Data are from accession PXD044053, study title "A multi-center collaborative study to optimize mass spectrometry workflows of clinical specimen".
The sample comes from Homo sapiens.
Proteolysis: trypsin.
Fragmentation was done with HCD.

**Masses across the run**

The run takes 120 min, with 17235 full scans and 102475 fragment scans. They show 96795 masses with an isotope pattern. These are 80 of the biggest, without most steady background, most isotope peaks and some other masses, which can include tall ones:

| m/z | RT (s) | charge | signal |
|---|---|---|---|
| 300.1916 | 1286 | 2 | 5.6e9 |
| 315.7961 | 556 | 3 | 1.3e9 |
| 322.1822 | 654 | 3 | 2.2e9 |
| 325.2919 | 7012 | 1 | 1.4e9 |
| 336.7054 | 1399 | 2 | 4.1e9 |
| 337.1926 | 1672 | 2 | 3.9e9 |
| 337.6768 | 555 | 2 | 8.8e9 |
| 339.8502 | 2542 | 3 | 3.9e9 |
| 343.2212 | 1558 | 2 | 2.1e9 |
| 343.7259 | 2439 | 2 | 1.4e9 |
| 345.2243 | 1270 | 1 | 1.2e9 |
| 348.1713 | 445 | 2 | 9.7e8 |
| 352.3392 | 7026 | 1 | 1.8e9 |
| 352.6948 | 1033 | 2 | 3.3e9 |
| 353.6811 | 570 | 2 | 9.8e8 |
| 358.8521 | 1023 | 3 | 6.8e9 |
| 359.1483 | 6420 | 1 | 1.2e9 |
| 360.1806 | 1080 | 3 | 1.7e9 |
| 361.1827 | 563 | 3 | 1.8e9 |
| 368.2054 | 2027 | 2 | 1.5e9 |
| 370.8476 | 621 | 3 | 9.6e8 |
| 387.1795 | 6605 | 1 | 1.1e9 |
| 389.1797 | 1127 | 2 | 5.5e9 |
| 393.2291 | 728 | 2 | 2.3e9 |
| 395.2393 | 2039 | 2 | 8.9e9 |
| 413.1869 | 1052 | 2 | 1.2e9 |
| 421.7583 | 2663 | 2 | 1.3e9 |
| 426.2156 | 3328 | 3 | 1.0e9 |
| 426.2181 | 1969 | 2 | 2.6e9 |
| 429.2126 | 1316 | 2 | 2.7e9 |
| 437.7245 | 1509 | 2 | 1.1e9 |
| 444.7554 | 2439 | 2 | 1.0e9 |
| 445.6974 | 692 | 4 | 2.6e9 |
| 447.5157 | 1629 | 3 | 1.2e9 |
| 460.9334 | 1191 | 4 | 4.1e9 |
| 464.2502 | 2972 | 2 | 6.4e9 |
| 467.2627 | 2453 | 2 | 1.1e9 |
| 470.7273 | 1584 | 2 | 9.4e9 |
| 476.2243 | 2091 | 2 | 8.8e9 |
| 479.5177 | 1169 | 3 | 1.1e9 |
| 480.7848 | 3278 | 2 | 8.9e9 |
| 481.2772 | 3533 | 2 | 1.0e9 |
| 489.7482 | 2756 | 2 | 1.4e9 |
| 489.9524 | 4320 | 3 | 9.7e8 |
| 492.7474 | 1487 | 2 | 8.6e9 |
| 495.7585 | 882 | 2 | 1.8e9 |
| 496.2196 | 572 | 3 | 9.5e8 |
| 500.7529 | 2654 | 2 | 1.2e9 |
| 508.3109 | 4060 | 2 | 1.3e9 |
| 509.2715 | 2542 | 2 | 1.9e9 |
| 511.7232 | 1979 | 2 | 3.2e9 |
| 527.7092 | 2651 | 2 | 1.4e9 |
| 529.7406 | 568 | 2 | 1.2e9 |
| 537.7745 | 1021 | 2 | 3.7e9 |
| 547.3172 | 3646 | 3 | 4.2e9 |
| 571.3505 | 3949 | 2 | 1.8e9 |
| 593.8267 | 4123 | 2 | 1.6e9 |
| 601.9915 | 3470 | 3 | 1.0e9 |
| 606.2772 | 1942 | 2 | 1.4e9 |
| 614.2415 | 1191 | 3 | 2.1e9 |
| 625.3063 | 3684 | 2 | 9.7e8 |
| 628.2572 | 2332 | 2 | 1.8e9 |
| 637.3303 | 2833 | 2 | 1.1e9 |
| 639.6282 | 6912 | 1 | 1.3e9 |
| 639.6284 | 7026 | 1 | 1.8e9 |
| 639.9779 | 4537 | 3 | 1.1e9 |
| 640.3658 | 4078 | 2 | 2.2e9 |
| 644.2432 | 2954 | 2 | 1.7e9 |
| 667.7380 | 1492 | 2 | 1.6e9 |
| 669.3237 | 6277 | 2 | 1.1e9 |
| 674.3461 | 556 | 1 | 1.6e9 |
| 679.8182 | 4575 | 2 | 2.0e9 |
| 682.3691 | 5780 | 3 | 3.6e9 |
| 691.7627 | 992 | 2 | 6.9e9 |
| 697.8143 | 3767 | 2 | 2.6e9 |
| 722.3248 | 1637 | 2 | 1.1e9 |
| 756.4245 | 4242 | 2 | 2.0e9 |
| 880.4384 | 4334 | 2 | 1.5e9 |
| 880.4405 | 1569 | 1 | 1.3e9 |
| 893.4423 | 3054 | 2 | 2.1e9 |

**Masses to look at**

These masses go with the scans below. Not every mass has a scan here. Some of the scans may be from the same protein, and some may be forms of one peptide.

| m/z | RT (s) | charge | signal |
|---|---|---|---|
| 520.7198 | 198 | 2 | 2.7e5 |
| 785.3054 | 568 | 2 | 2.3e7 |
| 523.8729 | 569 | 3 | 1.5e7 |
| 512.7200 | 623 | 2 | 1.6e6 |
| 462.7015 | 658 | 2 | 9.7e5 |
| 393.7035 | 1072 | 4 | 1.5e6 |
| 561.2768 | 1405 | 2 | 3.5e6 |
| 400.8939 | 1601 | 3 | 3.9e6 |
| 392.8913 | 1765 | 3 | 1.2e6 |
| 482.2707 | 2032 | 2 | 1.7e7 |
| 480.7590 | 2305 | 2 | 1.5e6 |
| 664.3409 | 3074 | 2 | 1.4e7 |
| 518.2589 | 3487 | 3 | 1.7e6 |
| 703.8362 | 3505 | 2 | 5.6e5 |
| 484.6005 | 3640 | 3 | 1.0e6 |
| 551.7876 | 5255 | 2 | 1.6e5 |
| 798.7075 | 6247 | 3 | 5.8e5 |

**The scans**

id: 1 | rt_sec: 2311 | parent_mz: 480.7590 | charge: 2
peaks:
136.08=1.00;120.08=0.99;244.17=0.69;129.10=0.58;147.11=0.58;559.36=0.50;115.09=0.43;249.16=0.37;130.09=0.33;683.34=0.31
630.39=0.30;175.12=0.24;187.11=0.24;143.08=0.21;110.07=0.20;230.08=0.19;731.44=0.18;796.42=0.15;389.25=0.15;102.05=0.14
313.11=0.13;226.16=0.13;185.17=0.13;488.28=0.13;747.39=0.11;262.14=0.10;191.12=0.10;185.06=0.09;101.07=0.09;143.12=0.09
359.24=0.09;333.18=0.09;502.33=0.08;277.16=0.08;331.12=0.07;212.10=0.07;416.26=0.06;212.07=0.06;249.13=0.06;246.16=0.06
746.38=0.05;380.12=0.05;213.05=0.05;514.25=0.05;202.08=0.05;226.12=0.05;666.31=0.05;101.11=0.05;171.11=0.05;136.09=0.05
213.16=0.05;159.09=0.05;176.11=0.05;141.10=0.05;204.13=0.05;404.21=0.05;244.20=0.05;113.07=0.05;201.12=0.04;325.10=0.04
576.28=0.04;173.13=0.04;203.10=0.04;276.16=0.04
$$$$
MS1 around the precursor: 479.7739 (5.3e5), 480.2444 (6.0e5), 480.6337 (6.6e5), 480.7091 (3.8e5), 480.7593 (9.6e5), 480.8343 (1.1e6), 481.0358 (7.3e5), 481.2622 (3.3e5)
Sequences that fit:
1) DNTAGILTR (0.99)
Fragment assignments:
559.36,y5+
630.39,y6+
175.12,y1+
230.08,b2+
731.44,y7+
389.25,y3+
313.11,b3-H2O+
502.33,y4+
331.12,b3+
212.07,b2-H2O+
213.05,b2-NH3+
202.08,a2+
276.16,y2+

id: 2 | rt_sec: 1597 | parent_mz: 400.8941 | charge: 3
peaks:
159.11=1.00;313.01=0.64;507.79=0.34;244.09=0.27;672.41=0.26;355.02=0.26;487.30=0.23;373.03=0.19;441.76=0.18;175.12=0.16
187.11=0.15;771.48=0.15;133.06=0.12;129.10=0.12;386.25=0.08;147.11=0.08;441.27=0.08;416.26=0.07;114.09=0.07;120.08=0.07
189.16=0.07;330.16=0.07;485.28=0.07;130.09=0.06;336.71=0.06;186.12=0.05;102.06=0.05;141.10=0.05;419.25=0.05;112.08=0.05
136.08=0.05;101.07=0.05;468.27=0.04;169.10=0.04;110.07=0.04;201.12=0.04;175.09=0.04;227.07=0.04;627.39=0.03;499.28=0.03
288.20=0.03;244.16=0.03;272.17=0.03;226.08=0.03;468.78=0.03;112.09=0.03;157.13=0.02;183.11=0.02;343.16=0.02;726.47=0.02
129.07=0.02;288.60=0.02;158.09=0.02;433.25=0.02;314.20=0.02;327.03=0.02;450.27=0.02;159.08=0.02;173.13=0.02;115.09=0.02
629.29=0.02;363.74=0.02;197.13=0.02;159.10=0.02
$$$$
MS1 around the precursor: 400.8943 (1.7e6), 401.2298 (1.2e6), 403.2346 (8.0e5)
Sequences that fit:
1) SVDQVK(+57.02)AQLR (0.90)
Fragment assignments:
159.11,a2+
507.79,y8++
244.09,internal DQ
672.41,y5+
487.30,y4+
441.76,y7-NH3++
175.12,y1+
187.11,b2+
771.48,y6+
386.25,y6++
416.26,y3+
336.71,y5++
101.07,imm. Q
169.10,b2-H2O+
499.28,y8-NH3++
288.20,y2+
112.09,imm. R-NH3
343.16,internal VDQ
158.09,y1-NH3+
450.27,y7++

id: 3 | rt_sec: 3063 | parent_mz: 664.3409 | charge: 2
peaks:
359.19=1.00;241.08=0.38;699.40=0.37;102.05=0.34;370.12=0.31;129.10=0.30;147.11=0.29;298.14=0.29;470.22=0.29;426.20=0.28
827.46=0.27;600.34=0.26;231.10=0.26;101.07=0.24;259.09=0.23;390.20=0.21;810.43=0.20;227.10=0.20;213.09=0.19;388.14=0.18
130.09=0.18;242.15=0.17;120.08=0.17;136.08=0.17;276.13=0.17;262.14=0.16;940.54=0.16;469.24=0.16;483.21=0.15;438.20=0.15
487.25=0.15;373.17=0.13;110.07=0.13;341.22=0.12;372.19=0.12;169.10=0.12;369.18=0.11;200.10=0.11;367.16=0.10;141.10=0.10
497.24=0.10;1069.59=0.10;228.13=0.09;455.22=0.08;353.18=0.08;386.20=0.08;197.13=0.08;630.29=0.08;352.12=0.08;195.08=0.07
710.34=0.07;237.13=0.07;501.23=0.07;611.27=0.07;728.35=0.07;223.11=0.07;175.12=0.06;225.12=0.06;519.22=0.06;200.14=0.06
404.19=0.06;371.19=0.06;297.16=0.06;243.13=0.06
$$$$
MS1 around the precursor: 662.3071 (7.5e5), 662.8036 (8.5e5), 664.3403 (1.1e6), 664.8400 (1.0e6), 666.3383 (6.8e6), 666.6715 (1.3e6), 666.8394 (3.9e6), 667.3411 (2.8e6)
Sequences that fit:
1) EEELQVIQPDK (0.99)
Fragment assignments:
359.19,y3+
241.08,b2-H2O+
699.40,y6+
102.05,a1+
370.12,b3-H2O+
129.10,y1-H2O+
147.11,y1+
470.22,y4-NH3+
827.46,y7+
600.34,y5+
231.10,a2+
101.07,imm. Q
259.09,b2+
810.43,y7-NH3+
213.09,internal PD
388.14,b3+
130.09,y1-NH3+
242.15,internal LQ
262.14,y2+
940.54,y8+
469.24,y4-H2O+
483.21,b4-H2O+
487.25,y4+
1069.59,y9+
228.13,internal QV
353.18,internal ELQ-H2O
710.34,b6-H2O+
611.27,b5-H2O+
728.35,b6+
225.12,internal EL-H2O
200.14,internal QV-CO
371.19,internal ELQ
243.13,internal EL

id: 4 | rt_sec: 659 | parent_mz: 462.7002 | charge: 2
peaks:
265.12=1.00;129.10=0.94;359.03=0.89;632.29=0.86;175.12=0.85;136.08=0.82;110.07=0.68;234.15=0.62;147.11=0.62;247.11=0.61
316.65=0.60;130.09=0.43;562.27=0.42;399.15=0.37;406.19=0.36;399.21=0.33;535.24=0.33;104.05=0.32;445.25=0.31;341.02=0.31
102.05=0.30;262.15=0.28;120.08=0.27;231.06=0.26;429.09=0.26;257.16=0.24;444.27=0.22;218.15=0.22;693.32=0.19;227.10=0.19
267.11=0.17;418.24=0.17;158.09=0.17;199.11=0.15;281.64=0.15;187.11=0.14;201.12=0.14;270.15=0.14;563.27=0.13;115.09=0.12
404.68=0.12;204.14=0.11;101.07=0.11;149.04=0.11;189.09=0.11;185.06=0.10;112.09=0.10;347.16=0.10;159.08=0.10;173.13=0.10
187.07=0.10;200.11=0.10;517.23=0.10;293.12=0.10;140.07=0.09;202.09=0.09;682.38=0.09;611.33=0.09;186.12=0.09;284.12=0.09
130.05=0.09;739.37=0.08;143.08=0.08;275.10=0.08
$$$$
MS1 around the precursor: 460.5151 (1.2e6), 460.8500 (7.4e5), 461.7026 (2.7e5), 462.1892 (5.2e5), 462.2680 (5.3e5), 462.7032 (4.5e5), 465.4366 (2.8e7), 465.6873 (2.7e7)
Sequences that fit:
1) EYPEGDSK (0.99)
Fragment assignments:
265.12,a2+
129.10,y1-H2O+
632.29,y6+
136.08,imm. Y
234.15,y2+
147.11,y1+
316.65,y6++
130.09,y1-NH3+
399.15,internal PEGD
406.19,y4+
535.24,y5+
102.05,a1+
517.23,y5-H2O+
293.12,b2+
284.12,internal PEG
275.10,b2-H2O+

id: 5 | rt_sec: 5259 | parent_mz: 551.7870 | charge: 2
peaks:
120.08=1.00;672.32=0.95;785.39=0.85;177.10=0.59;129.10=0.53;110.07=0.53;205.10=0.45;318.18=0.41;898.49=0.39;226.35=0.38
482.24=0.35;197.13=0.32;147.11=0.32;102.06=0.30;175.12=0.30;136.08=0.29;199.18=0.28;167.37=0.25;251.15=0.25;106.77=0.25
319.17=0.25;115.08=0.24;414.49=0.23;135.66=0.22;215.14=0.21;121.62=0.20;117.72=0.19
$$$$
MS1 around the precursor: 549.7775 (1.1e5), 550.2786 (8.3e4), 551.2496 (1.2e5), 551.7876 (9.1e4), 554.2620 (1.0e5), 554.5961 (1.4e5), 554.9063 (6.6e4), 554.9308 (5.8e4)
Sequences that fit:
1) GFLLW(+3.99)YSGR (0.90)
Fragment assignments:
120.08,imm. F
672.32,y5+
785.39,y6+
177.10,a2+
205.10,b2+
318.18,b3+
898.49,y7+
482.24,y4+
175.12,y1+
136.08,imm. Y
319.17,y3+

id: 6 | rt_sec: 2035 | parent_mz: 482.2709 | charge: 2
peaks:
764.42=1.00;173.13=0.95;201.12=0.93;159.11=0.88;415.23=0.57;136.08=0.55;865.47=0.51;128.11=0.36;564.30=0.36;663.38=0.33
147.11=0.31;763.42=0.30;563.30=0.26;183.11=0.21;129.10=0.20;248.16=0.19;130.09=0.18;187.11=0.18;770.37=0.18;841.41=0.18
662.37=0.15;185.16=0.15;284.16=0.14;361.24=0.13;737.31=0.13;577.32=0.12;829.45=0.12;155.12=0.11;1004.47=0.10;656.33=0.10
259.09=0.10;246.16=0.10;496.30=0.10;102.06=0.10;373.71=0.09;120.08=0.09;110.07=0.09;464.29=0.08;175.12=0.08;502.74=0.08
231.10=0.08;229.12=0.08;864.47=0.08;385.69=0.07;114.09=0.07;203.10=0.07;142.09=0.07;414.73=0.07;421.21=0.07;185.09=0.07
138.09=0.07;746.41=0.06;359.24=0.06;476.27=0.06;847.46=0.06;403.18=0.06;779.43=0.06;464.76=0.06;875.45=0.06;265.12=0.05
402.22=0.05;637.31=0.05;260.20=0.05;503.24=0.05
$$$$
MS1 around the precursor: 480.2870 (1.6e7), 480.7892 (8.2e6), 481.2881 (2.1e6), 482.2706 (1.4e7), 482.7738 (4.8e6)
Sequences that fit:
1) VTTVSDLTK (0.99)
Fragment assignments:
173.13,a2+
201.12,b2+
147.11,y1+
763.42,y7+
183.11,b2-H2O+
129.10,y1-H2O+
248.16,y2+
130.09,y1-NH3+
662.37,y6+
284.16,b3-H2O+
361.24,y3+
864.47,y8+
476.27,y4+
403.18,internal TVSD

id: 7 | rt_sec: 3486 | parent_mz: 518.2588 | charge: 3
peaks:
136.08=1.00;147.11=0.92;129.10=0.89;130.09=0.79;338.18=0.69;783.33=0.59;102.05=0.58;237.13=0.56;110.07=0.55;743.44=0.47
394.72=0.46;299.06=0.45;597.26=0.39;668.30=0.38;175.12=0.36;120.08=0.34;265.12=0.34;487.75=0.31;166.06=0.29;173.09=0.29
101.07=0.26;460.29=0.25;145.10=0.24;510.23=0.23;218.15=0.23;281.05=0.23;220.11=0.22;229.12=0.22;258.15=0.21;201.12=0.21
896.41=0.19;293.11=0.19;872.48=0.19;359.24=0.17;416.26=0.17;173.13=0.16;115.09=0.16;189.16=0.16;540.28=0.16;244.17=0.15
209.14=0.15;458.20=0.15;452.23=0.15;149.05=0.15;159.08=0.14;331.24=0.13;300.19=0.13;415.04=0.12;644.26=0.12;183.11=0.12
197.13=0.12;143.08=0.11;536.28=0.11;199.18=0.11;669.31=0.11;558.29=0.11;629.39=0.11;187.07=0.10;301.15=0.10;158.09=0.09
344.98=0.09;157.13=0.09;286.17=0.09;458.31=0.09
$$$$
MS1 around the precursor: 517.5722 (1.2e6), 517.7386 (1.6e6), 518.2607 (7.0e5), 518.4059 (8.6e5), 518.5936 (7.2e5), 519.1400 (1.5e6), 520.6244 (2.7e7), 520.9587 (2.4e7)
Sequences that fit:
1) TALASGGVLDASGDYR (0.99)
Fragment assignments:
136.08,imm. Y
338.18,y2+
783.33,y7+
597.26,y5+
668.30,y6+
175.12,y1+
173.09,b2+
145.10,a2+
510.23,y4+
896.41,y8+
540.28,b7-H2O+
558.29,b7+
301.15,internal SGGV
158.09,y1-NH3+
286.17,b3+

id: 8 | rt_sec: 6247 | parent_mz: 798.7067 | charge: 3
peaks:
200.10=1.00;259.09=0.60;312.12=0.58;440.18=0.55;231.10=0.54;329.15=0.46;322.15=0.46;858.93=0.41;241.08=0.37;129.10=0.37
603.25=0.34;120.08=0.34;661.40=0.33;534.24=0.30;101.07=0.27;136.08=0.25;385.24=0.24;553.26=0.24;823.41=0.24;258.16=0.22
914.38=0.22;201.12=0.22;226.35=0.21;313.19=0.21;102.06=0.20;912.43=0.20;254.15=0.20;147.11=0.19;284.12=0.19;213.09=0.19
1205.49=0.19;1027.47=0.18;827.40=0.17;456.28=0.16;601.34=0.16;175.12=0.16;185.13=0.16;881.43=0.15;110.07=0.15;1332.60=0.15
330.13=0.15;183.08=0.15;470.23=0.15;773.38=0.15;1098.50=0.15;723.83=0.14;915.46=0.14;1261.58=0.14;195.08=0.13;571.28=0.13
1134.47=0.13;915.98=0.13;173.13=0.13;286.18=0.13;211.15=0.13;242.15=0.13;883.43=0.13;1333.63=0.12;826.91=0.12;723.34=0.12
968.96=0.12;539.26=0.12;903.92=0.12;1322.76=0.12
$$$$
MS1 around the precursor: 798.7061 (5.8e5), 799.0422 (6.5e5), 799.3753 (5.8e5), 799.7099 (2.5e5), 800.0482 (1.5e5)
Sequences that fit:
1) EEAQLATVLAYALSSH(+15.99)C(+57.02)PDM(+15.99)R (0.35)
Fragment assignments:
259.09,b2+
312.12,b3-H2O+
440.18,b4-H2O+
231.10,a2+
329.15,internal EAQ
322.15,y2+
241.08,b2-H2O+
603.25,y10++
534.24,y4+
101.07,imm. Q
136.08,imm. Y
385.24,internal LATV
553.26,b5-H2O+
258.16,y2-CH4SO+
313.19,internal AQL
102.06,a1+
912.43,y16++
1205.49,y10+
175.12,y1+
110.07,imm. H
330.13,b3+
470.23,y4-CH4SO+
571.28,b5+
1134.47,y9+
286.18,internal LAT
968.96,y17++
903.92,y16-NH3++

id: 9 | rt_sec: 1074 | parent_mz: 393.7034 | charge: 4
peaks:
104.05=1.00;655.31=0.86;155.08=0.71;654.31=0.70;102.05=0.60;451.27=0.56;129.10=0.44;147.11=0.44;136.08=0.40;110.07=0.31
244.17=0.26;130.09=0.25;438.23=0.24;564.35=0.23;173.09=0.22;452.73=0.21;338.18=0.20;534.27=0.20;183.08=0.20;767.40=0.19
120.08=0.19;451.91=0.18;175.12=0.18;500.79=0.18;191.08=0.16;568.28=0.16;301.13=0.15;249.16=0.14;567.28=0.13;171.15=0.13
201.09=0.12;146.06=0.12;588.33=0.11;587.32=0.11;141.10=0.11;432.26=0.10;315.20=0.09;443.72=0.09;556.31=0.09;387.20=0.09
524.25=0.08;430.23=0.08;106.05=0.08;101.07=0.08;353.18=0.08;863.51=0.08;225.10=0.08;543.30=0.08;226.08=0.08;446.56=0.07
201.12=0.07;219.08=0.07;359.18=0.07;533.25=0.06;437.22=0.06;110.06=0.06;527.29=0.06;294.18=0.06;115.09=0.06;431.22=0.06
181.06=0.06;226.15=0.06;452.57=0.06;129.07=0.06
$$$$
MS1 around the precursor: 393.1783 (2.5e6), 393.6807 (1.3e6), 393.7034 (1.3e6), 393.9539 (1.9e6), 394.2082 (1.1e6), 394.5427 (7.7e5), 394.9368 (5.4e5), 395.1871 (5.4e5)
Sequences that fit:
1) EAENQHNK(+57.02)ILYR (0.70)
Fragment assignments:
102.05,a1+
451.27,y3+
136.08,imm. Y
110.07,imm. H
564.35,y4+
173.09,a2+
338.18,y2+
183.08,b2-H2O+
175.12,y1+
500.79,y7++
201.09,b2+
432.26,y6++
556.31,y8-NH3++
101.07,imm. Q
863.51,y6+
437.22,internal HNK(+57.02)

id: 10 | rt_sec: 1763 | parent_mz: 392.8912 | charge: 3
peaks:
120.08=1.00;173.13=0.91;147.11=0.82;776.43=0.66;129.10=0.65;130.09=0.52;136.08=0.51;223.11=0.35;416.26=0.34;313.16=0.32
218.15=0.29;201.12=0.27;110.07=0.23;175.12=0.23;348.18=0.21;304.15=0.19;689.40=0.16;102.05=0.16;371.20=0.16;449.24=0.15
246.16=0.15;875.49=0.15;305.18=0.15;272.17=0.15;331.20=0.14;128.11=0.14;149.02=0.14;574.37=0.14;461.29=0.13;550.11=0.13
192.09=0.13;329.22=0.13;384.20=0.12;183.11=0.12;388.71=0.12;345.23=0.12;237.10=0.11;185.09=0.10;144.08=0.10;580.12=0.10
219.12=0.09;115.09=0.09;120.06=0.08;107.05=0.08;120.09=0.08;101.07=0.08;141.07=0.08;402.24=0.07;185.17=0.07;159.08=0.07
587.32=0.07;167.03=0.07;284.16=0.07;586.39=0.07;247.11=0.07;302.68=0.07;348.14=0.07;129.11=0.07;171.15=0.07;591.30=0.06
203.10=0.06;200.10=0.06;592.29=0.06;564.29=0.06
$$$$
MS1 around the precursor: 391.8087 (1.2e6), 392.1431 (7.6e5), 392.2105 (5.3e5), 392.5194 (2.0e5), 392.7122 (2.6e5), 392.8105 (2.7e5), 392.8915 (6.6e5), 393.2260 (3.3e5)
Compared with scan 6, the neutral mass is about 213.12 Da heavier. Shared peaks include that scan's b2+. Moved by the same mass: that scan's y2+ to 461.29 (y3+ here), y3+ to 574.37 (y4+ here), y4+ to 689.40 (y5+ here), y6+ to 875.49 (y7+ here).
Sequences that fit:
1) VTTVSDLTK(+57.02)R (0.75)
Fragment assignments:
173.13,a2+
776.43,y6+
201.12,b2+
175.12,y1+
689.40,y5+
875.49,y7+
574.37,y4+
461.29,y3+
183.11,b2-H2O+
388.71,y6++
284.16,b3-H2O+
129.11,imm. R

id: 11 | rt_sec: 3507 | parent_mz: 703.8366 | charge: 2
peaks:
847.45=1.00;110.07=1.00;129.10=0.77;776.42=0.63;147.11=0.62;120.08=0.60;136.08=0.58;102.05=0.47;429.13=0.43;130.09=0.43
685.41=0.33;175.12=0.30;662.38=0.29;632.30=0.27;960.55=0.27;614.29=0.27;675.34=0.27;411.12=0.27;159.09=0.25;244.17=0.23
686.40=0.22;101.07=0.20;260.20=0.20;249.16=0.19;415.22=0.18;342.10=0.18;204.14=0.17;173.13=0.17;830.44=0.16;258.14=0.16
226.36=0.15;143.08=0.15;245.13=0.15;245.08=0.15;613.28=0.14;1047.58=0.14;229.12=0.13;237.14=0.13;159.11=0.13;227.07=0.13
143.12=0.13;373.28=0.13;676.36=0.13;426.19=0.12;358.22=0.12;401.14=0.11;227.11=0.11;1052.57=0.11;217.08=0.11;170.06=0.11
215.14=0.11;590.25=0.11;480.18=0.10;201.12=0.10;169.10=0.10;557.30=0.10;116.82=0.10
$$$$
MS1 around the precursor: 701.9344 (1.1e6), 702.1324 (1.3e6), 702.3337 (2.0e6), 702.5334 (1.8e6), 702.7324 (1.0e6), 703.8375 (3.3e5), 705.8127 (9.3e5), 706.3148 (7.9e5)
Sequences that fit:
1) EDDSLANSSDLLK (0.99)
Fragment assignments:
847.45,y8+
129.10,y1-H2O+
776.42,y7+
147.11,y1+
102.05,a1+
429.13,b4-H2O+
130.09,y1-NH3+
662.38,y6+
960.55,y9+
260.20,y2+
342.10,b3-H2O+
830.44,y8-NH3+
245.08,b2+
1047.58,y10+
227.07,b2-H2O+
373.28,y3+
217.08,a2+

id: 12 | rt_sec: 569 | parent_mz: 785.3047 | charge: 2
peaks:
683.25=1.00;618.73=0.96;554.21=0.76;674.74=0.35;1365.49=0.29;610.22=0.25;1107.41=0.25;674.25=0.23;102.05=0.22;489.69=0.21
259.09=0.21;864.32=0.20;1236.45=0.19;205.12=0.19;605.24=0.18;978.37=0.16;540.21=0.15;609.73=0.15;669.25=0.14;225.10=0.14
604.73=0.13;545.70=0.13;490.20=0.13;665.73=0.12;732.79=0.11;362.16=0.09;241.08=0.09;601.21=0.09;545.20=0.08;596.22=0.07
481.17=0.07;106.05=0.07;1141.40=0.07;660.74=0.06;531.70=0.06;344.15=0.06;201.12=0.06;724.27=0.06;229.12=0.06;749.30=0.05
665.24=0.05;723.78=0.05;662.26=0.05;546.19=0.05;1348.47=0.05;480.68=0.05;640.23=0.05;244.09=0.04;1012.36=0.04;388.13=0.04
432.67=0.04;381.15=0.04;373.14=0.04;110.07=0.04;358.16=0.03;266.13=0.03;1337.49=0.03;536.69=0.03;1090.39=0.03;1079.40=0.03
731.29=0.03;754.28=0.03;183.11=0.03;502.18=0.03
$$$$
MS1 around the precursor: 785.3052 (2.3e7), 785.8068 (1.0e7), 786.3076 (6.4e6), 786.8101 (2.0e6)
Sequences that fit:
1) SHHQDGSDNEEEVS (0.99)
Fragment assignments:
683.25,b12++
618.73,b11++
554.21,b10++
674.74,b12-NH3++
1365.49,b12+
610.22,b11-NH3++
1107.41,b10+
674.25,b12-H2O++
102.05,imm. E
489.69,b9++
259.09,internal EE
864.32,b8+
1236.45,b11+
205.12,y2+
605.24,b5+
978.37,b9+
609.73,b11-H2O++
225.10,b2+
545.70,b10-NH3++
732.79,b13++
362.16,b3+
241.08,internal EE-H2O
545.20,b10-H2O++
481.17,b9-NH3++
106.05,y1+
344.15,b3-H2O+
201.12,internal EV-CO
724.27,b13-NH3++
229.12,internal EV
749.30,b7+
723.78,b13-H2O++
662.26,b6+
1348.47,b12-NH3+
480.68,b9-H2O++
244.09,internal QD
388.13,internal EEE
432.67,b8++
381.15,internal HQD
373.14,internal NEE
110.07,imm. H
358.16,internal EEV
266.13,internal HQ
1090.39,b10-NH3+
731.29,b7-H2O+
502.18,internal NEEE

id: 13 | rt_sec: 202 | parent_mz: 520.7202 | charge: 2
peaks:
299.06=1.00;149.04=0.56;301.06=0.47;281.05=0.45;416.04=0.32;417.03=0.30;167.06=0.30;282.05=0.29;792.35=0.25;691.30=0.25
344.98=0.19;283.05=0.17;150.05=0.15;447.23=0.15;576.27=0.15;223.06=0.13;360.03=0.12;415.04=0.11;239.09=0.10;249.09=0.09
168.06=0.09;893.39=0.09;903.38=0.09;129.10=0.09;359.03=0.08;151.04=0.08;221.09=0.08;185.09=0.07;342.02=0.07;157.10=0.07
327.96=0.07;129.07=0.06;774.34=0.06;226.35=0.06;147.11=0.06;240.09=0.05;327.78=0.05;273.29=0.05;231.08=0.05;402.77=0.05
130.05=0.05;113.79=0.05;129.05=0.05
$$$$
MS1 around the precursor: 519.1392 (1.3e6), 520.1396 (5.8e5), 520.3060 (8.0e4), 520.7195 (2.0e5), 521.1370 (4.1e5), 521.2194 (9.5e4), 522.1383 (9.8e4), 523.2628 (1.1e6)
Sequences that fit:
1) M(+15.99)TTDEGTGGR (0.99)
Fragment assignments:
792.35,y8+
691.30,y7+
447.23,y5+
576.27,y6+
249.09,b2+
893.39,y9+
185.09,b2-CH4SO+
774.34,y8-H2O+
231.08,b2-H2O+

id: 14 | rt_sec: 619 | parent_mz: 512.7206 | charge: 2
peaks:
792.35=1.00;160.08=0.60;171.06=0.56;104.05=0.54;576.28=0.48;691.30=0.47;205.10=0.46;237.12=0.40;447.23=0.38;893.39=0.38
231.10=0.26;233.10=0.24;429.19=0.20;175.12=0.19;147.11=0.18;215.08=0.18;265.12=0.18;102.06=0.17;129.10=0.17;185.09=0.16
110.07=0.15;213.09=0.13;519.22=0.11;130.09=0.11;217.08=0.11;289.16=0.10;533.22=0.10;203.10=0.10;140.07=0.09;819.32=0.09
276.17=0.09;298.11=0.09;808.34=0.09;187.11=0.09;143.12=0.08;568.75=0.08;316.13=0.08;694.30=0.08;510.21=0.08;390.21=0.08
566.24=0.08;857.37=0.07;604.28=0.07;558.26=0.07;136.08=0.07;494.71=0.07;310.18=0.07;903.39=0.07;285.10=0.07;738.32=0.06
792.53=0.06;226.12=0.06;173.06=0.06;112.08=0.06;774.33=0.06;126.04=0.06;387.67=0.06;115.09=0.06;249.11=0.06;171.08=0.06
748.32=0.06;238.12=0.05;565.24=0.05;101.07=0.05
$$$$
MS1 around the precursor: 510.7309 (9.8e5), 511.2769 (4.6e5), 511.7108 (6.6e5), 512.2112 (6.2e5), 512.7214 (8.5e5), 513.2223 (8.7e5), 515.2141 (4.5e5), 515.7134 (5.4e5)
Against scan 13, this peptide measures about 16.00 Da lighter. The peaks in common include that scan's y5+, y6+, y7+, y8+ and y9+. Shifted by that mass: that scan's b2+ to 233.10.
Sequences that fit:
1) MTTDEGTGGR (0.99)
Fragment assignments:
792.35,y8+
104.05,imm. M
576.28,y6+
691.30,y7+
205.10,a2+
447.23,y5+
893.39,y9+
233.10,b2+
175.12,y1+
215.08,b2-H2O+
102.06,imm. E
185.09,internal TT-H2O
217.08,internal TD
289.16,y3+
203.10,internal TT
316.13,b3-H2O+
390.21,y4+
558.26,y6-H2O+
774.33,y8-H2O+
387.67,y8-H2O++

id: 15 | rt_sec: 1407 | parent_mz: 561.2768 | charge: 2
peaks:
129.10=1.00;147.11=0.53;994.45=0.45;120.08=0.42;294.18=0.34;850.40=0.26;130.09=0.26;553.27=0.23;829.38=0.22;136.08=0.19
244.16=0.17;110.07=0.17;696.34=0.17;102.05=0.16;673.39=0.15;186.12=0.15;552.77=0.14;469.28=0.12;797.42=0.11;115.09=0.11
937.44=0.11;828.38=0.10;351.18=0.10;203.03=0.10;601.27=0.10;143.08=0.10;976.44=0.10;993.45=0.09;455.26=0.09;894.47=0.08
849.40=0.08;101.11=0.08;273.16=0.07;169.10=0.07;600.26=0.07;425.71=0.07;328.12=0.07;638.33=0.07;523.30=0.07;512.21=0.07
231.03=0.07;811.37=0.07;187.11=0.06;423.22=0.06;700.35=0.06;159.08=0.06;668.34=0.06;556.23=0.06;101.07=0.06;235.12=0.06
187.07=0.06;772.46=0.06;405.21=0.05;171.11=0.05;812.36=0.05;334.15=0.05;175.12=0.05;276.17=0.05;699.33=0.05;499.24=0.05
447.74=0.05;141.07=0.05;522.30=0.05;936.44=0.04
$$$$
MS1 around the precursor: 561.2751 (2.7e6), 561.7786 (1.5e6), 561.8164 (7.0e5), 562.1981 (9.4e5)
Sequences that fit:
1) KGSPDDVEFK (0.99)
Fragment assignments:
129.10,y1-H2O+
147.11,y1+
120.08,imm. F
294.18,y2+
130.09,y1-NH3+
102.05,imm. E
186.12,b2+
552.77,prec-NH3++
828.38,b8+
976.44,y9-NH3+
993.45,y9+
849.40,y7+
101.11,a1+
273.16,b3+
169.10,b2-NH3+
600.26,b6+
328.12,internal PDD
423.22,y3+
556.23,internal PDDVE
405.21,y3-H2O+
276.17,y2-H2O+
699.33,b7+
522.30,y4+
936.44,y8+

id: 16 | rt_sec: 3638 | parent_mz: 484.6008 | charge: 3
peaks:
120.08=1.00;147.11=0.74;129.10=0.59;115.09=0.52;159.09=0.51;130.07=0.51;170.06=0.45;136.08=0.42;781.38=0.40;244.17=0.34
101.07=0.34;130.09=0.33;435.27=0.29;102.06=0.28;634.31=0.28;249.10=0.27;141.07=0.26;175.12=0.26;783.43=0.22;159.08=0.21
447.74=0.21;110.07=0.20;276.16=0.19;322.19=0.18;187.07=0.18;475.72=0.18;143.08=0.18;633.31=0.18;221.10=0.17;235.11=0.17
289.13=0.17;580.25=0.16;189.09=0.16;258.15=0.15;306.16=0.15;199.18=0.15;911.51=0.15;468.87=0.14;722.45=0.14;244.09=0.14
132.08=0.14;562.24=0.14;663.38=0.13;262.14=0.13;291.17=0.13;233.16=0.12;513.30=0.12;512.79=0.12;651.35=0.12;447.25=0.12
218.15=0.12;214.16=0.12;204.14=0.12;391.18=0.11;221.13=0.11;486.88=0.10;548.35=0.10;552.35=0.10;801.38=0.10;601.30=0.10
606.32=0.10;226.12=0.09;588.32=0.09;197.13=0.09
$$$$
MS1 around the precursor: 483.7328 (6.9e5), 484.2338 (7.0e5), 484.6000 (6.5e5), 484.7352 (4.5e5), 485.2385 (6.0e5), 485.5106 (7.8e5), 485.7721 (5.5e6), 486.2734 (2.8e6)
Sequences that fit:
1) ADQLIQTLHAVDK (0.98)
Fragment assignments:
147.11,y1+
129.10,y1-H2O+
101.07,imm. Q
130.09,y1-NH3+
783.43,y7+
159.08,a2+
447.74,y8-NH3++
110.07,imm. H
276.16,y5-H2O++
322.19,internal LHA
187.07,b2+
911.51,y8+
262.14,y2+
513.30,y9++ 13C
512.79,y9++
651.35,b6-H2O+
447.25,y8-H2O++

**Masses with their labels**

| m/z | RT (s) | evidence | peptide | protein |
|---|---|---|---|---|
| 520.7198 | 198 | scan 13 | M(+15.99)TTDEGTGGR | PCOLCE |
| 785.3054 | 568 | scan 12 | SHHQDGSDNEEEVS | PENK |
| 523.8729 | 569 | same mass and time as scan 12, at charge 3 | SHHQDGSDNEEEVS | PENK |
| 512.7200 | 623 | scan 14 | MTTDEGTGGR | PCOLCE |
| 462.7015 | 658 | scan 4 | EYPEGDSK | WFDC1 |
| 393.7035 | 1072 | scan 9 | EAENQHNK(+57.02)ILYR (uncertain) | B4GAT1, if the peptide is right |
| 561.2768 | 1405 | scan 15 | KGSPDDVEFK | SIRPA (or a close relative) |
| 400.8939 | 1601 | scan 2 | SVDQVK(+57.02)AQLR | B4GAT1 |
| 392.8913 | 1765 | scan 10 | VTTVSDLTK(+57.02)R (uncertain) | SIRPA (or a close relative), if the peptide is right |
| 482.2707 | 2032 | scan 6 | VTTVSDLTK | SIRPA (or a close relative) |
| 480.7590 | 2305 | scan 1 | DNTAGILTR | CDH6 |
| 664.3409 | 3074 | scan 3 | EEELQVIQPDK | SIRPA (or a close relative) |
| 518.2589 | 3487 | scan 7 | TALASGGVLDASGDYR | B4GAT1 |
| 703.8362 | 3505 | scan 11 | EDDSLANSSDLLK | PENK |
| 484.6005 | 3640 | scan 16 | ADQLIQTLHAVDK | CDH6 |
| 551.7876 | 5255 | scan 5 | GFLLW(+3.99)YSGR | PCOLCE |
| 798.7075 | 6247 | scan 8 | EEAQLATVLAYALSSH(+15.99)C(+57.02)PDM(+15.99)R (only a guess) | B4GAT1, if the peptide is right |

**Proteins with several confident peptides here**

- Scans 1 and 16: 2 peptides of Cadherin-6 (CDH6, P55285). These scans cover residues 502-514 and 544-552 of its 790 residues.
- Scans 2 and 7: 2 peptides of Beta-1,4-glucuronyltransferase 1 (B4GAT1, O43505). These scans cover residues 55-80 of its 415 residues. Scans 8 and 9 may belong here too.
- Scans 3, 6 and 15: 3 peptides of Tyrosine-protein phosphatase non-receptor type substrate 1 (SIRPA, P78324). These scans cover residues 31-41, 90-98 and 126-135 of its 504 residues. Each could also come from a close relative. Scan 10 may belong here too.
- Scans 5, 13 and 14: 2 peptides of Procollagen C-endopeptidase enhancer 1 (PCOLCE, Q15113). These scans cover residues 131-149 of its 449 residues.
- Scans 11 and 12: 2 peptides of Proenkephalin-A (PENK, P01210). These scans cover residues 146-158 and 170-183 of its 267 residues.